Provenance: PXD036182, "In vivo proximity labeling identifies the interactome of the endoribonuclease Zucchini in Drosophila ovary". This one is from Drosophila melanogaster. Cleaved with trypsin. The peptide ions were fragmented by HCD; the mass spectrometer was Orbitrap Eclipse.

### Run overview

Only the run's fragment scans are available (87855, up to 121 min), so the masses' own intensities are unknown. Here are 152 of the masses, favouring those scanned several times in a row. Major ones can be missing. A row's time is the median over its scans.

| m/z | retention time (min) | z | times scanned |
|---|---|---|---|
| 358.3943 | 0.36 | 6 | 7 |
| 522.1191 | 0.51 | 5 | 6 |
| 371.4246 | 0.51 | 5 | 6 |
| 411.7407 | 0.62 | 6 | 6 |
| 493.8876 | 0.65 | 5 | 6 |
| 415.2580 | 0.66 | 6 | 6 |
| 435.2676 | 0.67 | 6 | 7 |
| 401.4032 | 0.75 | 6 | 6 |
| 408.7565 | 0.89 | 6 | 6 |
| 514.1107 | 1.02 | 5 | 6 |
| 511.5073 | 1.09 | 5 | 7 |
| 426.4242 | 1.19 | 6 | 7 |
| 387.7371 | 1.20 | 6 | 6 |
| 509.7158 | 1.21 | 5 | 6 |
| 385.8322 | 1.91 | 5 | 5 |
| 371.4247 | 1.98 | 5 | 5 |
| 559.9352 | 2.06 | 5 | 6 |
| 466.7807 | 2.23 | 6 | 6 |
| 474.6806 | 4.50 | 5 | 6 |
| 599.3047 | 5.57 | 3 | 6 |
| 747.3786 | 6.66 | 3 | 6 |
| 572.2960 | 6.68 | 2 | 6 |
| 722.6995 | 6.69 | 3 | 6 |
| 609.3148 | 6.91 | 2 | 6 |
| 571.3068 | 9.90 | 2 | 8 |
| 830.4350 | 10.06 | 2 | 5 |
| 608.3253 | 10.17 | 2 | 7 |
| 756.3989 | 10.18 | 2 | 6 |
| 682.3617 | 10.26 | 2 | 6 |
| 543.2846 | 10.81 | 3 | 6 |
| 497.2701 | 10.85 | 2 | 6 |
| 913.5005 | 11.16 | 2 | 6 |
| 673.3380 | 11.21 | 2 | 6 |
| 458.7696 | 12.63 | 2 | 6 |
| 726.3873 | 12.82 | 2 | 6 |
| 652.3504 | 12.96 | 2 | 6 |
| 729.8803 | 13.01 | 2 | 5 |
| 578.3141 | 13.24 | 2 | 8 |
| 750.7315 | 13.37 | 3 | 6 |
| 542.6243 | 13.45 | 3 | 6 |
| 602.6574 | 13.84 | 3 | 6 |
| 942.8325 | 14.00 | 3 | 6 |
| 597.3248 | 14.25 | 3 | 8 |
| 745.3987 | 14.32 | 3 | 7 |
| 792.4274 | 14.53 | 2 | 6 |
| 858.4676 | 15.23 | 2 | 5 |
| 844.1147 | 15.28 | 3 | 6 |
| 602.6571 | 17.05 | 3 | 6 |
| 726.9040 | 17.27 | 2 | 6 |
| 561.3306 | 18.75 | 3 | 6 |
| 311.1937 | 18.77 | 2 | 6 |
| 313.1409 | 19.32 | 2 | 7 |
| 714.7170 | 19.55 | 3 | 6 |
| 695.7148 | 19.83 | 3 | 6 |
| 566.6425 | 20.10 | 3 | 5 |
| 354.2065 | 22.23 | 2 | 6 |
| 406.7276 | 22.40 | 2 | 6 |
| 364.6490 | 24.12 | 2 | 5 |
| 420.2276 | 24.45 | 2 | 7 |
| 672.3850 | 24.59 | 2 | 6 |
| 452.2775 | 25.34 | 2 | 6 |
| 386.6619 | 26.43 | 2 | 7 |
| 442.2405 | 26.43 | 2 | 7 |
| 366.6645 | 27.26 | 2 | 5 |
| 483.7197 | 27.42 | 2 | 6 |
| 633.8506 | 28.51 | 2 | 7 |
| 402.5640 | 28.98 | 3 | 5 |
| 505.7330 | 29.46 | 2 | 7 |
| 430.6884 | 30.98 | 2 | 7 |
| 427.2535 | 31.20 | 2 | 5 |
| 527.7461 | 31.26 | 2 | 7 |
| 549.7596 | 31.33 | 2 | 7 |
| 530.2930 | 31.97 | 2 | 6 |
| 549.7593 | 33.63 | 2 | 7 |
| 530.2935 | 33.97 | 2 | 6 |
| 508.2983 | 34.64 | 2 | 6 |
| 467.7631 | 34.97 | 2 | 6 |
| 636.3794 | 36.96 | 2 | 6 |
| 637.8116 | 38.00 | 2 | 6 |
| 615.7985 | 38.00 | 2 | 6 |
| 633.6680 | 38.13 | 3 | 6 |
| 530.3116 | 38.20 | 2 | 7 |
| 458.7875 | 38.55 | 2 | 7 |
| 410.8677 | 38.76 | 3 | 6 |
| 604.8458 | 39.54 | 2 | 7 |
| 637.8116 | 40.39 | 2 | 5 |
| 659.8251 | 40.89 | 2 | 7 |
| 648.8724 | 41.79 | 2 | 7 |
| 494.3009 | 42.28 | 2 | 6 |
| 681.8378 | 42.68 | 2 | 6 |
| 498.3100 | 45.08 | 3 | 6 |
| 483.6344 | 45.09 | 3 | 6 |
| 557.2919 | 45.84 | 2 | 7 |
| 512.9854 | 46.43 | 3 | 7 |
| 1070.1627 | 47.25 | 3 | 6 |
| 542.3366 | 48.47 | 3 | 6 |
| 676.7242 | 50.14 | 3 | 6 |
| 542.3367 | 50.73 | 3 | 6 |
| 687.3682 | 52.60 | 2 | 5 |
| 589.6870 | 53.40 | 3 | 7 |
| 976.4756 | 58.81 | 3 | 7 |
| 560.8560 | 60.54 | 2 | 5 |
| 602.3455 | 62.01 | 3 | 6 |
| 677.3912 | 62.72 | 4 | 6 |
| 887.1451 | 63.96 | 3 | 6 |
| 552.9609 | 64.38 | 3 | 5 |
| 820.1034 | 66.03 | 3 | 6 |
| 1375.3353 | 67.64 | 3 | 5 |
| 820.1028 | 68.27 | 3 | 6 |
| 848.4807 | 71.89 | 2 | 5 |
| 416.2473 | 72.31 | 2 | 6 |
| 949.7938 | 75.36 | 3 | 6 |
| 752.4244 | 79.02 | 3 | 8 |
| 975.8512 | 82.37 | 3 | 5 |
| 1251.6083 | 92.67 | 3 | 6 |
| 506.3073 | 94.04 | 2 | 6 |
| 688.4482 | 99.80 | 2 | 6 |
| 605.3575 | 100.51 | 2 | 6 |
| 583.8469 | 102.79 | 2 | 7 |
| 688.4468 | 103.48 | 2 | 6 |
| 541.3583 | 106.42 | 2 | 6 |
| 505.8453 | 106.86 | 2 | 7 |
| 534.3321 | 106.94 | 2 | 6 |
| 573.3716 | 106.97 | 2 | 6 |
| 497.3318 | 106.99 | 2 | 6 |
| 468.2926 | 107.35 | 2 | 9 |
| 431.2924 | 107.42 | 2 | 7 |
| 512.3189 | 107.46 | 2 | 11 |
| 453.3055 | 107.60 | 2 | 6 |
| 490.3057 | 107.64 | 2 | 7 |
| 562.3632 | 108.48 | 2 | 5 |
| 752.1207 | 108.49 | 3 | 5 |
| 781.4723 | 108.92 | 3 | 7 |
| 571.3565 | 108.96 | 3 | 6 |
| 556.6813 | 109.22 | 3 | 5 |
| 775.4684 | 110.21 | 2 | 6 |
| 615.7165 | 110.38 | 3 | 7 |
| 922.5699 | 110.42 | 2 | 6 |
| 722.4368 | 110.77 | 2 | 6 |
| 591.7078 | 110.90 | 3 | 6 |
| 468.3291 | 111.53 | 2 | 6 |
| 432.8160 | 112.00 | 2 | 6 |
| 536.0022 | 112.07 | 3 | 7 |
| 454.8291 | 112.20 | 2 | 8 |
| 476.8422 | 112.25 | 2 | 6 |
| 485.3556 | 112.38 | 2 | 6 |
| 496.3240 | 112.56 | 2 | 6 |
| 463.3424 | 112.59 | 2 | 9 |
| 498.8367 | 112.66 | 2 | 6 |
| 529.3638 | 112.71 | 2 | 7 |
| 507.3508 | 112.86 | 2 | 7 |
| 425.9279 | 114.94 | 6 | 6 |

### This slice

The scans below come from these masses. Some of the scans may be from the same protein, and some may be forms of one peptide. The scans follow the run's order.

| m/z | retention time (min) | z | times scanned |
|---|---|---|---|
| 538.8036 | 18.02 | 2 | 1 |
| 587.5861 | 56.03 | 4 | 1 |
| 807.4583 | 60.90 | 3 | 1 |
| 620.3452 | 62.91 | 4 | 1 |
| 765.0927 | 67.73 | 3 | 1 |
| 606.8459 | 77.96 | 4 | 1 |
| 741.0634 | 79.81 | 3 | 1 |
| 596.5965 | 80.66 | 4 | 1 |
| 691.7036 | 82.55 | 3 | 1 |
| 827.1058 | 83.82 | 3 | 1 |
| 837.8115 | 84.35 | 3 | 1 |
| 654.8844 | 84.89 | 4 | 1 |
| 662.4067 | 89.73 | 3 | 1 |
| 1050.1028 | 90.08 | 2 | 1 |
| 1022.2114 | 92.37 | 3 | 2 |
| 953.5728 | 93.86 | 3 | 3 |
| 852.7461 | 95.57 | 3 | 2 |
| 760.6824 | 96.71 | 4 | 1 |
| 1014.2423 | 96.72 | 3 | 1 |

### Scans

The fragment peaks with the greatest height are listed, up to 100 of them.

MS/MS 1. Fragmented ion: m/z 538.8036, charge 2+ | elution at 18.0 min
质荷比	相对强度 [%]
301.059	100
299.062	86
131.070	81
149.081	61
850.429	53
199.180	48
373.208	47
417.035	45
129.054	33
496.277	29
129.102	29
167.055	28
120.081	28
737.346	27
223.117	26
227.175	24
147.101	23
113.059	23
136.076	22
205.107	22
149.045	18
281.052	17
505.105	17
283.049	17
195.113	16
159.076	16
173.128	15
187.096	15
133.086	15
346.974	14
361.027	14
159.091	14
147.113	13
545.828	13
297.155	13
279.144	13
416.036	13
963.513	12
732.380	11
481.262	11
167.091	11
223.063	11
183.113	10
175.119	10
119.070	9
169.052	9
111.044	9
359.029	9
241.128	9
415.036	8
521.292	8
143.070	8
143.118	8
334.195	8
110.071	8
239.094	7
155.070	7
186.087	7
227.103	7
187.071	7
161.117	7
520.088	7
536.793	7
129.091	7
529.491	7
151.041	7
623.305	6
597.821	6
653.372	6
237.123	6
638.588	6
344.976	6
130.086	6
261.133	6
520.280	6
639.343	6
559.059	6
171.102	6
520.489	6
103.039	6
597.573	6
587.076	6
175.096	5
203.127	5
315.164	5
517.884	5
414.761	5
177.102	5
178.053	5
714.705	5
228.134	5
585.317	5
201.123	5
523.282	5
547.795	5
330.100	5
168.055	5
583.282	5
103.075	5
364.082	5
What each peak is: 147.113 y1 | 373.208 y3 | 623.305 y5 | 737.346 y6 | 850.429 y7 | 963.513 y8 | 227.175 b2 | 129.102 y1-H2O | 130.086 y1-NH3 | 199.180 a2 | 136.076 immonium Y
First choice: ILINSYPEK
Chance of being right: 99%

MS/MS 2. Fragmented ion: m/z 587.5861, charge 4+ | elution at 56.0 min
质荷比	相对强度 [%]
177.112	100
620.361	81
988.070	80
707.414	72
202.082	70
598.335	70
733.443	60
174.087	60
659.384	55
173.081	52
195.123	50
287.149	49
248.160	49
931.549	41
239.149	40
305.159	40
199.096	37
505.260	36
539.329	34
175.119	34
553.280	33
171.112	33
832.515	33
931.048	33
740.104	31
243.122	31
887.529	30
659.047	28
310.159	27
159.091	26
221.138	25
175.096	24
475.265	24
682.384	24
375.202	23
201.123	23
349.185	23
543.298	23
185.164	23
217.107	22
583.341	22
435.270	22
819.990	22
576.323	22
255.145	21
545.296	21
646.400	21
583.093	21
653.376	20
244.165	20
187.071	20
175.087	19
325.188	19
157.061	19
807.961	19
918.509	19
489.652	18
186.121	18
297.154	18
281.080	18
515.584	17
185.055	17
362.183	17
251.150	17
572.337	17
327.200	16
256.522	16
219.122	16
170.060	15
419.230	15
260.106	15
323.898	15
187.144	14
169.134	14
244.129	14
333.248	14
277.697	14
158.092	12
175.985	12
What each peak is: 248.160 y2 | 620.361 y6 | 733.443 y7 | 832.515 y8 | 887.529 y16(2+) | 931.048 y17(2+) | 988.070 y18(2+) | 659.047 y18(3+) | 202.082 b2 | 576.323 b16(3+) | 185.055 b2-NH3 | 174.087 a2 | 659.384 y18(3+) 13C | 931.549 y17(2+) 13C
First choice: NSGINSTIIRGIC(cam)KVIGTTITK at M+1
Chance of being right: 90%

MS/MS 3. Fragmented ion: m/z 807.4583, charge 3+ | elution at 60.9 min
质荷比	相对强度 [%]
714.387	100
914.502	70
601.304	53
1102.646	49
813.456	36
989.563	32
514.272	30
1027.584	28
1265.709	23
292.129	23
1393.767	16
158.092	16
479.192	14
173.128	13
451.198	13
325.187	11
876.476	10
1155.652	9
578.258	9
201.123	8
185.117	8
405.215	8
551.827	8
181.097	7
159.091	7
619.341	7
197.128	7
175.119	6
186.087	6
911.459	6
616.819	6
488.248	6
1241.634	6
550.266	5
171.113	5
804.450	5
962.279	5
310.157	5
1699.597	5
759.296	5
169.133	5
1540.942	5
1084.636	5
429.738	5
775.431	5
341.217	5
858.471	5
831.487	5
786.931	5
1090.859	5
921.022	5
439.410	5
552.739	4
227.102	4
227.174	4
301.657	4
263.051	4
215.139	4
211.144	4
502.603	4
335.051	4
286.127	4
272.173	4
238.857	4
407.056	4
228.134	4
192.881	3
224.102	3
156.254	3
What each peak is: 175.119 y1 | 514.272 y4 | 601.304 y5 | 714.387 y6 | 813.456 y7 | 914.502 y8 | 1027.584 y9 | 1155.652 y10 | 775.431 b6 | 876.476 b7 | 989.563 b8 | 1102.646 b9 | 551.827 b9(2+) | 1265.709 b10 | 1393.767 b11 | 804.450 b13(2+) | 158.092 y1-NH3 | 169.133 b3-H2O(2+) | 858.471 b7-H2O | 429.738 b7-H2O(2+) | 1084.636 b9-H2O | 173.128 TV-CO internal | 197.128 TL-H2O internal | 201.123 TV internal | 215.139 TL internal | 227.174 LI internal | 292.129 YQ internal | 405.215 LYQ internal
First choice: KLIEYQTLLYQITVISPNQR
Chance of being right: 99%

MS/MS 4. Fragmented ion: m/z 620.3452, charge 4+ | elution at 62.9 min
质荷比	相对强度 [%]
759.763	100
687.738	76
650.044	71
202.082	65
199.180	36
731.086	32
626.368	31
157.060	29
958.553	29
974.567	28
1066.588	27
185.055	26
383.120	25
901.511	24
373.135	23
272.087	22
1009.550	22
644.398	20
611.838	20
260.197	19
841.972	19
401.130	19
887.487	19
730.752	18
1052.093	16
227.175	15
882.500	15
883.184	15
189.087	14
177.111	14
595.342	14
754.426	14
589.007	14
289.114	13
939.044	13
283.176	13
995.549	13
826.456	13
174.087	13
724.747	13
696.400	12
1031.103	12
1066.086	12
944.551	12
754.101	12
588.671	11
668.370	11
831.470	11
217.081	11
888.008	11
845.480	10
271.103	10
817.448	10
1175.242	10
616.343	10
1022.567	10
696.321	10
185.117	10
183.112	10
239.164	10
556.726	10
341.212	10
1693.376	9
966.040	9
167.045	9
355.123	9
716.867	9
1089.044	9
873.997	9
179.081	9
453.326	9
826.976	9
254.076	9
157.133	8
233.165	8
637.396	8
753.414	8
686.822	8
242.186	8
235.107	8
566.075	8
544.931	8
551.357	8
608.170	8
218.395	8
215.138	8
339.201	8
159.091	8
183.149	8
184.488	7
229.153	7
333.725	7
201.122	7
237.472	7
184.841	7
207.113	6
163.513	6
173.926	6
What each peak is: 260.197 y2 | 595.342 y5 | 882.500 y15(2+) | 588.671 y15(3+) | 939.044 y16(2+) | 626.368 y16(3+) | 974.567 y17(2+) | 650.044 y17(3+) | 1031.103 y18(2+) | 687.738 y18(3+) | 730.752 y19(3+) | 759.763 y20(3+) | 202.082 b2 | 289.114 b3 | 242.186 y2-H2O | 817.448 y14-NH3(2+) | 873.997 y15-NH3(2+) | 966.040 y17-NH3(2+) | 185.055 b2-NH3 | 271.103 b3-H2O | 272.087 b3-NH3 | 401.130 b4-NH3 | 174.087 a2 | 589.007 y15(3+) 13C | 731.086 y19(3+) 13C
First choice: SNSELALISILRLRSDDTSFLK
Chance of being right: 90%

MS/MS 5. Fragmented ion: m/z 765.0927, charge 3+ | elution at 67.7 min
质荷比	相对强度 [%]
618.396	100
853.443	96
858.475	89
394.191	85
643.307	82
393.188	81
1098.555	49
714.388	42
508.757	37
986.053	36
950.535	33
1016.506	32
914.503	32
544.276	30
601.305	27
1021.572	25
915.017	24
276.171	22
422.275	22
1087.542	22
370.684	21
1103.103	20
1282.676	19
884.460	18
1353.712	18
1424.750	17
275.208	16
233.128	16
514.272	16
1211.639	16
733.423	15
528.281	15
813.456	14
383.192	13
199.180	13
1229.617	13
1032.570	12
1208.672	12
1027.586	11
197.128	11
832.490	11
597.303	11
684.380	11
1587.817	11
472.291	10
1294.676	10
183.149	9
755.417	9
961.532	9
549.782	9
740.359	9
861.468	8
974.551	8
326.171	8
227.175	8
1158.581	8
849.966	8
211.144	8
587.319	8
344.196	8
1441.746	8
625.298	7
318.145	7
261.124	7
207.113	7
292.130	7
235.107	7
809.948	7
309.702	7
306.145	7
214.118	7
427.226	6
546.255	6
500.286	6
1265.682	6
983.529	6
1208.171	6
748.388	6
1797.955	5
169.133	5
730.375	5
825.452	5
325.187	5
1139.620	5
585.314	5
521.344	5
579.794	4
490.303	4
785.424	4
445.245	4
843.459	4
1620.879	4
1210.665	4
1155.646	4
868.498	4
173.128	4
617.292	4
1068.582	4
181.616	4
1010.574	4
What each peak is: 514.272 y4 | 601.305 y5 | 714.388 y6 | 813.456 y7 | 914.503 y8 | 1027.586 y9 | 1155.646 y10 | 227.175 b2 | 748.388 b6 | 861.468 b7 | 974.551 b8 | 1265.682 b10 | 730.375 b6-H2O | 843.459 b7-H2O | 199.180 a2
First choice: LIEYQTLLYQITVISPNQR at M+1
Chance of being right: 90%

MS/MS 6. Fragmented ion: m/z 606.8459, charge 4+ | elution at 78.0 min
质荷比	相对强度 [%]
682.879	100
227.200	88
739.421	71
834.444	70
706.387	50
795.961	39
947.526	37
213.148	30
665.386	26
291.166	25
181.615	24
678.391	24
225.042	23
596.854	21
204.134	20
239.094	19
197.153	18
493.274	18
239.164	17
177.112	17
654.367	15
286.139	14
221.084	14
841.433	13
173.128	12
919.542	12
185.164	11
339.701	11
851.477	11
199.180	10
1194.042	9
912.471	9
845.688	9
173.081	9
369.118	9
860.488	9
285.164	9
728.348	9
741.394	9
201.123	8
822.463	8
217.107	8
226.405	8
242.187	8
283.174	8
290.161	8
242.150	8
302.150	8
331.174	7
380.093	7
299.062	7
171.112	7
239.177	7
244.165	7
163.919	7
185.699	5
What each peak is: 204.134 y2 | 291.166 y3 | 596.854 y11(2+) | 654.367 y12(2+) | 682.879 y13(2+) | 739.421 y14(2+) | 795.961 y15(2+) | 706.387 b6 | 834.444 b7 | 947.526 b8 | 851.477 y16-NH3(2+) | 678.391 a6 | 171.112 LG internal | 173.128 IS-CO internal | 201.123 IS internal | 242.150 QL internal | 286.139 LGD internal
First choice: IRYSSVQLLGDLLYRISGVSGK
Chance of being right: 90%

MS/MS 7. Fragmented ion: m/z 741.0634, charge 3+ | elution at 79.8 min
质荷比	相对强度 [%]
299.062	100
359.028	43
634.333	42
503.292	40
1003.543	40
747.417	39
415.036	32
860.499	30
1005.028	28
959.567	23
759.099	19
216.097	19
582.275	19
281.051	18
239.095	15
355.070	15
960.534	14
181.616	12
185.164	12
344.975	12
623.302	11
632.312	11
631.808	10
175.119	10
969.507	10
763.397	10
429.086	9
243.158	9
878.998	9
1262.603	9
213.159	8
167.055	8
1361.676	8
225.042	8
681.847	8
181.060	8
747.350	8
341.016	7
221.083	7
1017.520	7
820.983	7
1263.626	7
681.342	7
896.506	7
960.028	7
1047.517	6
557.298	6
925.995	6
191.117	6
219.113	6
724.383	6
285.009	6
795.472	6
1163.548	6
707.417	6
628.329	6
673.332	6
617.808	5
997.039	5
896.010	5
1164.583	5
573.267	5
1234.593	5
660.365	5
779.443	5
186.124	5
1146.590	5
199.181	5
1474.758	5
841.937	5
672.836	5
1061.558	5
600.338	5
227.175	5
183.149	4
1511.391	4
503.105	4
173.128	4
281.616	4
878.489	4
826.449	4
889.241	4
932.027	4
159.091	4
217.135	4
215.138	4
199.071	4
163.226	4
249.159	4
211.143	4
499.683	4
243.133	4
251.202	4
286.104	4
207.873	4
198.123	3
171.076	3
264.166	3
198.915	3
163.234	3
What each peak is: 175.119 y1 | 503.292 y5 | 634.333 y6 | 747.417 y7 | 860.499 y8 | 959.567 y9 | 707.417 y13(2+) | 820.983 y15(2+) | 878.489 y16(2+) | 960.028 y17(2+) | 1003.543 y18(2+) | 216.097 b2 | 1163.548 b10 | 582.275 b10(2+) | 1262.603 b11 | 631.808 b11(2+) | 1361.676 b12 | 681.342 b12(2+) | 1474.758 b13 | 199.071 b2-NH3 | 286.104 b3-NH3 | 573.267 b10-H2O(2+) | 632.312 b11(2+) 13C | 681.847 b12(2+) 13C | 960.534 y17(2+) 13C
First choice: SQSYDNIRQAVVILMGSLAR
Chance of being right: 99%

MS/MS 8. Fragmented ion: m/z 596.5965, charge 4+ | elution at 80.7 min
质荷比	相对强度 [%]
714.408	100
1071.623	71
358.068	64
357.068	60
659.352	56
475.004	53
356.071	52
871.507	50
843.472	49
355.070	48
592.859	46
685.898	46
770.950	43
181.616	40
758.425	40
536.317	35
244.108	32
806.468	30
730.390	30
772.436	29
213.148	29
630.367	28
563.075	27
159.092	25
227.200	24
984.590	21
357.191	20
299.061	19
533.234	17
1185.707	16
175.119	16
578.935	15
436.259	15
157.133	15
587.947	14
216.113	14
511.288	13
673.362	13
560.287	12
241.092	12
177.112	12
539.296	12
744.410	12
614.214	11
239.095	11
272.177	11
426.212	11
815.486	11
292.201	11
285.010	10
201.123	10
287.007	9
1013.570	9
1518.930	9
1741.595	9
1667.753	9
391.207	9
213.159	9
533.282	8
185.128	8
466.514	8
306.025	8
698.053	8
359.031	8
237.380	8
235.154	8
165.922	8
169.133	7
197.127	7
What each peak is: 175.119 y1 | 630.367 y5 | 758.425 y6 | 871.507 y7 | 436.259 y7(2+) | 984.590 y8 | 1071.623 y9 | 536.317 y9(2+) | 592.859 y10(2+) | 685.898 y11(2+) | 714.408 y12(2+) | 770.950 y13(2+) | 806.468 y14(2+) | 560.287 b5 | 659.352 b6 | 772.436 b7 | 843.472 b8 | 1013.570 b10 | 357.191 y3-NH3 | 157.133 LA-CO internal | 185.128 LA internal | 201.123 IS internal | 213.159 VI internal | 216.113 GW-CO internal | 244.108 GW internal | 159.092 immonium W
First choice: SC(cam)KLAVIALGWISIIQKQAQR
Chance of being right: 99%

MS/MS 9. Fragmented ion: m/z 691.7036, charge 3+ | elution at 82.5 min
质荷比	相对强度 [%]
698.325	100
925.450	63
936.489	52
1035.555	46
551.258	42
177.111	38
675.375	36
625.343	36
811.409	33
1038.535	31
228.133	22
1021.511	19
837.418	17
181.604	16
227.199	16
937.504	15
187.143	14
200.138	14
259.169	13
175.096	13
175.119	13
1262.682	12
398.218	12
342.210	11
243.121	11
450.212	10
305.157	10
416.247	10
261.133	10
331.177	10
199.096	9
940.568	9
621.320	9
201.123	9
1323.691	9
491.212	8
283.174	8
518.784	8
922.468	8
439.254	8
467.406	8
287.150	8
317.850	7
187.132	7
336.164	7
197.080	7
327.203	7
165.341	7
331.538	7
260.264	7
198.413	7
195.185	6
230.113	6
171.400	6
What each peak is: 175.119 y1 | 450.212 y4 | 551.258 y5 | 698.325 y6 | 811.409 y7 | 925.450 y8 | 1038.535 y9 | 398.218 b3 | 625.343 b5 | 837.418 b7 | 936.489 b8 | 1035.555 b9 | 1262.682 b11 | 1021.511 y9-NH3 | 200.138 NL-CO internal | 228.133 NL internal | 327.203 VIN internal
First choice: FIHNLPDVVINIFTSGMR
Chance of being right: 99%

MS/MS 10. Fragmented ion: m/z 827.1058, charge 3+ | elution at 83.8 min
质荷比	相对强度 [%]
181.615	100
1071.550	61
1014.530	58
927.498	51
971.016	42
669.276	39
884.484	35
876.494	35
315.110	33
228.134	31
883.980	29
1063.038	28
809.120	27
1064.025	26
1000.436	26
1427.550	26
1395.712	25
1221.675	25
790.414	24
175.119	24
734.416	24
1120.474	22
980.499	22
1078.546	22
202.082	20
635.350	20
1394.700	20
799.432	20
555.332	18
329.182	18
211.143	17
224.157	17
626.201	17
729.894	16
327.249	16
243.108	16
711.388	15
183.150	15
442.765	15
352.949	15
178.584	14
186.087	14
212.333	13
What each peak is: 175.119 y1 | 980.499 y8 | 1221.675 y10 | 734.416 y12(2+) | 883.980 y15(2+) | 927.498 y16(2+) | 971.016 y17(2+) | 1014.530 y18(2+) | 1071.550 y19(2+) | 790.414 y13-NH3(2+) | 1063.038 y19-NH3(2+) | 884.484 y15(2+) 13C
First choice: (pyro)-QIINSSSGIEFVKLALC(cam)EFGKR
Chance of being right: 90%

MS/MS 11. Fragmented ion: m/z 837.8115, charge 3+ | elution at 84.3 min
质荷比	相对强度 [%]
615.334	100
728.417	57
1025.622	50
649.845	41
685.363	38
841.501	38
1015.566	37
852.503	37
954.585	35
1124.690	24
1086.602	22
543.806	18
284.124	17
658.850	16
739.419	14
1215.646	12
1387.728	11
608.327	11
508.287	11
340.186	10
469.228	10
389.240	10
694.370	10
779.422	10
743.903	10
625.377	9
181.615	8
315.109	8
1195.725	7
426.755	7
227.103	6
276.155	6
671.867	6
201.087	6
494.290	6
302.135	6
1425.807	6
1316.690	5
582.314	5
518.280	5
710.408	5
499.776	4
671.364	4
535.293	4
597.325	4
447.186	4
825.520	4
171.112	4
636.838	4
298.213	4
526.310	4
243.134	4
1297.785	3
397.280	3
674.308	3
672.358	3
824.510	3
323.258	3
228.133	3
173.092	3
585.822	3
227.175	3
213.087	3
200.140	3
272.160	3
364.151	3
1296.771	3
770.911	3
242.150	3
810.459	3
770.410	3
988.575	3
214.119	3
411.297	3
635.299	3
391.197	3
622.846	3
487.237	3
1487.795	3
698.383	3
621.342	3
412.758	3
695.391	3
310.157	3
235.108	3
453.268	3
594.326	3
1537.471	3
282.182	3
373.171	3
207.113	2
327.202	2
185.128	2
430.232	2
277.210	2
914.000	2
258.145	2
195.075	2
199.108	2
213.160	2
What each peak is: 276.155 y2 | 389.240 y3 | 518.280 y4 | 615.334 y5 | 728.417 y6 | 841.501 y7 | 954.585 y8 | 1025.622 y9 | 1124.690 y10 | 1195.725 y11 | 1296.771 y12 | 1425.807 y13 | 207.113 b4(2+) | 526.310 b5 | 625.377 b6 | 739.419 b7 | 852.503 b8 | 426.755 b8(2+) | 1015.566 b9 | 508.287 b9(2+) | 1086.602 b10 | 543.806 b10(2+) | 1215.646 b11 | 608.327 b11(2+) | 1316.690 b12 | 658.850 b12(2+) | 1387.728 b13 | 694.370 b13(2+) | 743.903 b14(2+) | 779.422 b15(2+) | 258.145 y2-H2O | 597.325 y5-H2O | 710.408 y6-H2O | 499.776 b9-NH3(2+) | 535.293 b10-NH3(2+) | 649.845 b12-H2O(2+) | 685.363 b13-H2O(2+) | 770.410 b15-H2O(2+) | 770.911 b15-NH3(2+) | 988.575 b19-H2O(2+) | 824.510 a8 | 171.112 AV internal | 173.092 TA internal | 185.128 AL internal | 199.108 PE-CO internal | 200.140 NL-CO internal | 201.087 AE internal | 213.160 IV internal | 214.119 VN internal | 227.103 PE internal | 227.175 LL internal | 228.133 NL internal | 235.108 YA internal | 242.150 AVA internal | 243.134 EL internal | 272.160 TAV internal | 284.124 AET-H2O internal | 298.213 ALL internal | 302.135 AET internal | 327.202 IVN internal | 340.186 LPE internal | 364.151 YAE internal | 373.171 AETA internal | 391.197 NLY internal | 397.280 VALL internal | 411.297 ALLL internal | 453.268 LLPE internal | 469.228 PELE internal | 1297.785 y12 13C
First choice: AGQRIVNLYAETAVALLLPELEK
Chance of being right: 99%

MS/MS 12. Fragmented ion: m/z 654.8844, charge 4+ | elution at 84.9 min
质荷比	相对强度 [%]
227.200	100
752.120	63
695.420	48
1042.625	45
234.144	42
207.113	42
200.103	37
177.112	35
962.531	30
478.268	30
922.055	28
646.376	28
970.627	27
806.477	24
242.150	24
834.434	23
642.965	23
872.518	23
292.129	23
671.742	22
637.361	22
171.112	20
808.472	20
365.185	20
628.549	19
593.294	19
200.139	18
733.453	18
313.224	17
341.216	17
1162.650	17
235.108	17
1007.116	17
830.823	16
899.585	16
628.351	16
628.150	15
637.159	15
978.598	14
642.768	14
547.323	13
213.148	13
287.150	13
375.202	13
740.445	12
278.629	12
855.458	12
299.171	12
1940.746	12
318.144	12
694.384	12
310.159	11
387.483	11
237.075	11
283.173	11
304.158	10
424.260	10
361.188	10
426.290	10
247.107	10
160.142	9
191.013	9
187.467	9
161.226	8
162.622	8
What each peak is: 234.144 y2 | 365.185 y3 | 478.268 y4 | 593.294 y5 | 834.434 y7 | 962.531 y8 | 1162.650 y10 | 808.472 y15(2+) | 872.518 y16(2+) | 922.055 y17(2+) | 978.598 y18(2+) | 1007.116 y19(2+) | 671.742 y19(3+) | 1042.625 y20(2+) | 695.420 y20(3+) | 752.120 y22(3+) | 806.477 y23(3+) | 200.103 b3 | 242.150 GIA internal | 292.129 AYG internal | 299.171 GIAG internal | 341.216 AGIV internal
First choice: GAAYGIAGIVKGLGILSLKQLDIMSK
Chance of being right: 99%

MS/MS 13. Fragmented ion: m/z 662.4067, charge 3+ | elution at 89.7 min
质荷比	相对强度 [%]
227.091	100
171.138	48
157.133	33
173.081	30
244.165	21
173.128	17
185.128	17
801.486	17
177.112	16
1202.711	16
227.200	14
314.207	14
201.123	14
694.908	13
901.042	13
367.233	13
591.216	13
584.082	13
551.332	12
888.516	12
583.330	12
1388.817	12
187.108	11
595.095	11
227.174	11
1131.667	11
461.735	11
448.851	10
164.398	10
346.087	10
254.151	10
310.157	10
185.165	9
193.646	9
What each peak is: 244.165 y2 | 1131.667 y10 | 1202.711 y11 | 1388.817 y13 | 694.908 y13(2+) | 901.042 y17(2+) | 185.128 b2 | 254.151 b3-H2O | 367.233 b4-H2O | 157.133 a2 | 314.207 LSI internal
First choice: ALSILVSVAGEALIKYLPK
Chance of being right: 90%

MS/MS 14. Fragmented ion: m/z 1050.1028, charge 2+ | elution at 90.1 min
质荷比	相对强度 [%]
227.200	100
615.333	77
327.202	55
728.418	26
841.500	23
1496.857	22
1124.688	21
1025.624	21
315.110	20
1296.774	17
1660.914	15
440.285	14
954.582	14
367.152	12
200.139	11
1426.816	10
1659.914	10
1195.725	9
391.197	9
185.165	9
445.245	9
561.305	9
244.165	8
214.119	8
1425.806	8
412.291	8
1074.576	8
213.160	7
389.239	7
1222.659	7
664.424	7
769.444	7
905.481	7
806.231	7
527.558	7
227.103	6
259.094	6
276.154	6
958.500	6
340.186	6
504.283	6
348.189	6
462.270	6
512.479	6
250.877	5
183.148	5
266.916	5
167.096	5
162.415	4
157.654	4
Compared with scan 11, this peptide measures about 412.22 Da lighter. The peaks in common include scan 11's y6, y7, y8, y9, y10, y11, y12 and y13. Moved by the same mass: scan 11's b6 to 213.160 (b2 here), b7 to 327.202 (b3 here), b8 to 440.285 (b4 here).
What each peak is: 276.154 y2 | 389.239 y3 | 615.333 y5 | 728.418 y6 | 841.500 y7 | 954.582 y8 | 1025.624 y9 | 1124.688 y10 | 1195.725 y11 | 1296.774 y12 | 1425.806 y13 | 1496.857 y14 | 1659.914 y15 | 213.160 b2 | 327.202 b3 | 440.285 b4 | 1074.576 b10 | 185.165 a2 | 412.291 a4 | 214.119 VN internal | 227.103 PE internal | 340.186 LPE internal | 348.189 LYA internal | 391.197 NLY internal | 1426.816 y13 13C | 1660.914 y15 13C
First choice: IVNLYAETAVALLLPELEK
Chance of being right: 99%

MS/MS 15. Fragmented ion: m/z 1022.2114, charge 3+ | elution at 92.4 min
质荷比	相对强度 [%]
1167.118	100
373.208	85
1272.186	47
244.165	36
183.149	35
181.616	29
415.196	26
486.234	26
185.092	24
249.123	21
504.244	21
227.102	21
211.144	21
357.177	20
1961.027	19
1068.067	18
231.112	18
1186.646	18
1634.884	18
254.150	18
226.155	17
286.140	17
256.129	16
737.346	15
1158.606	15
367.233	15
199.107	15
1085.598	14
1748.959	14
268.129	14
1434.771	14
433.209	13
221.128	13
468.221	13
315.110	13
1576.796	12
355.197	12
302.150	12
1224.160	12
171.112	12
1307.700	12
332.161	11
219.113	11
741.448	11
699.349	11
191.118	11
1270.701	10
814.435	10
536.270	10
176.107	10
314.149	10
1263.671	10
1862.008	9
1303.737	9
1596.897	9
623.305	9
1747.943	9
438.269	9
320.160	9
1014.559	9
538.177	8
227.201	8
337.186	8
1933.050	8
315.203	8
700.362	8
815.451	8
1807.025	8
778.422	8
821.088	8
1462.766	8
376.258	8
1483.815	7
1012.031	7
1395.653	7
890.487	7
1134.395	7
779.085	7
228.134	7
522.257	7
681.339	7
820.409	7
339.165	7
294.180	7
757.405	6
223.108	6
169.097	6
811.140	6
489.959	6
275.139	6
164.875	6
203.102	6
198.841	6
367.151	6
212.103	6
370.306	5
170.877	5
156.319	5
Compared with scan 1, the neutral mass is about 1988.02 Da heavier. Shared peaks include scan 1's y3, y5 and y6.
What each peak is: 373.208 y3 | 536.270 y4 | 623.305 y5 | 737.346 y6 | 1303.737 y11 | 1434.771 y12 | 1634.884 y14 | 1747.943 y15 | 1862.008 y16 | 1068.067 y18(2+) | 1167.118 y20(2+) | 1272.186 y22(2+) | 1307.700 y23(2+) | 249.123 b2 | 522.257 b5 | 355.197 y3-H2O | 1158.606 y20-NH3(2+) | 1263.671 y22-NH3(2+) | 231.112 b2-H2O | 332.161 b3-H2O | 433.209 b4-H2O | 504.244 b5-H2O | 221.128 a2 | 699.349 PTLC(cam)NI internal | 1748.959 y15 13C
First choice: FTTTAPIPTLC(cam)NISLMARILINSYPEK
Chance of being right: 95%

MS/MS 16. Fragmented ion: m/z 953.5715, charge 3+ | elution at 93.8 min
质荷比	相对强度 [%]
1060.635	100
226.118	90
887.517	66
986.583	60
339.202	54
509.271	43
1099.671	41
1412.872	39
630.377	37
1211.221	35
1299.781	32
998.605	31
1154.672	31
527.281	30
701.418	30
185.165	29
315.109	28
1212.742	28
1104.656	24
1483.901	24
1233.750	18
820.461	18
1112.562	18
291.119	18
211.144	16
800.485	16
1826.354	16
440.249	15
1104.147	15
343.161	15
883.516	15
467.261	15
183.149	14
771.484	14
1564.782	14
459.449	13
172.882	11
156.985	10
What each peak is: 630.377 y6 | 701.418 y7 | 800.485 y8 | 887.517 y9 | 986.583 y10 | 1099.671 y11 | 1212.742 y12 | 1299.781 y13 | 1412.872 y14 | 1483.901 y15 | 1060.635 y21(2+) | 1104.147 y22(2+) | 1154.672 y23(2+) | 1211.221 y24(2+) | 185.165 a2 | 226.118 PQ internal | 339.202 PQL internal | 440.249 PQLT internal | 509.271 PPVNT internal | 527.281 PQLTS internal | 1104.656 y22(2+) 13C
First choice: LVPQLTSPPVNTKALSILVSVAGEALIK
Chance of being right: 99%

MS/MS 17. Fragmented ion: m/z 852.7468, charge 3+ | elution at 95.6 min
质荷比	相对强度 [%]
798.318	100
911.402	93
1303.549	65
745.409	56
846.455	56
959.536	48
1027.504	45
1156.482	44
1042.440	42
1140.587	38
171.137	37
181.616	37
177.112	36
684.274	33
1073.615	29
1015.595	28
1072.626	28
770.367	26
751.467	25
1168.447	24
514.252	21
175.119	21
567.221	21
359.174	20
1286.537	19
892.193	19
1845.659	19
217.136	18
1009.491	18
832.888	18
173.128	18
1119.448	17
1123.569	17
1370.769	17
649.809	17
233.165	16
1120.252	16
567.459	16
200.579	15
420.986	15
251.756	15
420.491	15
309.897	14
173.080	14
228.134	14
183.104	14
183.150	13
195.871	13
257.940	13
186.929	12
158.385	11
What each peak is: 175.119 y1 | 684.274 y5 | 798.318 y6 | 911.402 y7 | 1042.440 y8 | 1156.482 y9 | 1303.549 y10 | 770.367 b7 | 1027.504 b10 | 1140.587 b11 | 1286.537 y10-NH3 | 1009.491 b10-H2O | 1123.569 b11-NH3 | 228.134 LN internal | 359.174 NML internal
First choice: SPENTLQSIGLIFNMLNFDC(cam)SR
Chance of being right: 90%

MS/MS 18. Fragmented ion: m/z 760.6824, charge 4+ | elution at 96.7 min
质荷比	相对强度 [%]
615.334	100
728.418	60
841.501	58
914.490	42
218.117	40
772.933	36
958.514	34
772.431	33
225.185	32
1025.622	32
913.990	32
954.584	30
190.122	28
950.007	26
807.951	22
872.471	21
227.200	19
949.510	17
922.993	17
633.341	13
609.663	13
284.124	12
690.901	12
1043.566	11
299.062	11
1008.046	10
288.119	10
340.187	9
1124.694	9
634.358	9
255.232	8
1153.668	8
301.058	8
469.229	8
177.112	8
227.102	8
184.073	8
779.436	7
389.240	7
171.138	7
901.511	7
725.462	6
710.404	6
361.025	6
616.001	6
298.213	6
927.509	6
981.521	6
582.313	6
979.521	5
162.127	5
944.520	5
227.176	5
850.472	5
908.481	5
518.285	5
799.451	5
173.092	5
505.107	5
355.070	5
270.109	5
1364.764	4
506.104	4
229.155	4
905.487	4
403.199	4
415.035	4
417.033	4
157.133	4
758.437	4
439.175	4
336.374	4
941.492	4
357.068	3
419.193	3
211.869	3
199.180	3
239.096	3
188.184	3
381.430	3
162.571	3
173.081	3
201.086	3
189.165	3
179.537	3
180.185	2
Relative to scan 11, the neutral mass is about 528.29 Da heavier. The peaks in common include scan 11's y3, y4, y5, y6, y7, y8, y9 and y10. Moved by the same mass, divided by the ion's charge: that scan's b6 to 1153.668 (b11 here), b8(2+) to 690.901 (b13(2+) here), b9(2+) to 772.431 (b14(2+) here), b10(2+) to 807.951 (b15(2+) here), b11(2+) to 872.471 (b16(2+) here).
What each peak is: 389.240 y3 | 518.285 y4 | 615.334 y5 | 728.418 y6 | 841.501 y7 | 954.584 y8 | 1025.622 y9 | 1124.694 y10 | 288.119 b3 | 1153.668 b11 | 634.358 b12(2+) | 690.901 b13(2+) | 772.431 b14(2+) | 807.951 b15(2+) | 872.471 b16(2+) | 922.993 b17(2+) | 958.514 b18(2+) | 1008.046 b19(2+) | 1043.566 b20(2+) | 710.404 y6-H2O | 270.109 b3-H2O | 913.990 b17-H2O(2+) | 914.490 b17-NH3(2+) | 949.510 b18-H2O(2+) | 950.007 b18-NH3(2+) | 173.092 TA internal | 199.180 LL-CO internal | 201.086 AE internal | 227.102 PE internal | 227.176 LL internal | 298.213 ALL internal | 340.187 LPE internal | 469.229 PELE internal | 772.933 b14(2+) 13C
First choice: DTALKAGQRIVNLYAETAVALLLPELEK
Chance of being right: 99%

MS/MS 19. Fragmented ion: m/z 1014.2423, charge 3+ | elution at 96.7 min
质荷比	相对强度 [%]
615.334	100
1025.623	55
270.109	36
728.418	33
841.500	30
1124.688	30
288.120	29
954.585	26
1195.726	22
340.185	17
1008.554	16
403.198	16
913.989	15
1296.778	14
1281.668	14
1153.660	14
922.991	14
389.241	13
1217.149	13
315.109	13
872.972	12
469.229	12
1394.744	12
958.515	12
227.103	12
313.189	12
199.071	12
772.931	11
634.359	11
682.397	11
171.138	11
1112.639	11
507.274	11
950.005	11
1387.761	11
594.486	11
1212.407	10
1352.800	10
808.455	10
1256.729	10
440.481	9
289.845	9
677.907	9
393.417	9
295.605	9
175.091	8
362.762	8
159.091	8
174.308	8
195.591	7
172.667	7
What each peak is: 389.241 y3 | 615.334 y5 | 728.418 y6 | 841.500 y7 | 954.585 y8 | 1025.623 y9 | 1124.688 y10 | 1195.726 y11 | 1296.778 y12 | 288.120 b3 | 1153.660 b11 | 634.359 b12(2+) | 922.991 b17(2+) | 958.515 b18(2+) | 199.071 b2-H2O | 270.109 b3-H2O | 913.989 b17-H2O(2+) | 950.005 b18-NH3(2+) | 227.103 PE internal | 340.185 LPE internal | 469.229 PELE internal
First choice: DTALKAGQRIVNLYAETAVALLLPELEK at M+1
Chance of being right: 90%

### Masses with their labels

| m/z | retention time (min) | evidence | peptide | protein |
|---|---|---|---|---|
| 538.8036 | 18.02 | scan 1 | ILINSYPEK | l(3)80Fj |
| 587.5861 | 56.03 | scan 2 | NSGINSTIIRGIC(cam)KVIGTTITK at M+1 | l(3)80Fj |
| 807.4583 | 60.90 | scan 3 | KLIEYQTLLYQITVISPNQR | l(3)80Fj |
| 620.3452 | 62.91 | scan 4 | SNSELALISILRLRSDDTSFLK | l(3)80Fj |
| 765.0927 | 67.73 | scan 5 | LIEYQTLLYQITVISPNQR at M+1 | l(3)80Fj |
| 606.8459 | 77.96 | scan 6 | IRYSSVQLLGDLLYRISGVSGK | l(3)80Fj |
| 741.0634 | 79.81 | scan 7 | SQSYDNIRQAVVILMGSLAR | l(3)80Fj |
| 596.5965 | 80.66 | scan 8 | SC(cam)KLAVIALGWISIIQKQAQR | l(3)80Fj |
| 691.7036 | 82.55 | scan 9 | FIHNLPDVVINIFTSGMR | l(3)80Fj |
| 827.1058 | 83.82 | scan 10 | (pyro)-QIINSSSGIEFVKLALC(cam)EFGKR | l(3)80Fj |
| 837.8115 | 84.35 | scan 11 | AGQRIVNLYAETAVALLLPELEK | l(3)80Fj |
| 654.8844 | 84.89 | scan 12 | GAAYGIAGIVKGLGILSLKQLDIMSK | l(3)80Fj |
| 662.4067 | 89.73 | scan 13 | ALSILVSVAGEALIKYLPK | l(3)80Fj |
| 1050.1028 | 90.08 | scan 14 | IVNLYAETAVALLLPELEK | l(3)80Fj |
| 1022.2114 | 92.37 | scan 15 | FTTTAPIPTLC(cam)NISLMARILINSYPEK | l(3)80Fj |
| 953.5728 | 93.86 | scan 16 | LVPQLTSPPVNTKALSILVSVAGEALIK | l(3)80Fj |
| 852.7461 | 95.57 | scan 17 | SPENTLQSIGLIFNMLNFDC(cam)SR | l(3)80Fj |
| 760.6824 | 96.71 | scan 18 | DTALKAGQRIVNLYAETAVALLLPELEK | l(3)80Fj |
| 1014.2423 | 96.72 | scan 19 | DTALKAGQRIVNLYAETAVALLLPELEK at M+1 | l(3)80Fj |

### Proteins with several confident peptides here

- Scans 1, 2, 3, 4, 5, 6, 7, 8, 9, 10, 11, 12, 13, 14, 15, 16, 17, 18 and 19: 18 peptides of Lethal (3) 80Fj, isoform A (l(3)80Fj, Q7PLL6). These scans cover residues 38-59, 108-128, 139-158, 270-291, 414-431, 523-549, 582-603, 1267-1286, 1354-1379, 1753-1780, 1789-1810, 2040-2071 and 2568-2589 of its 2630 residues.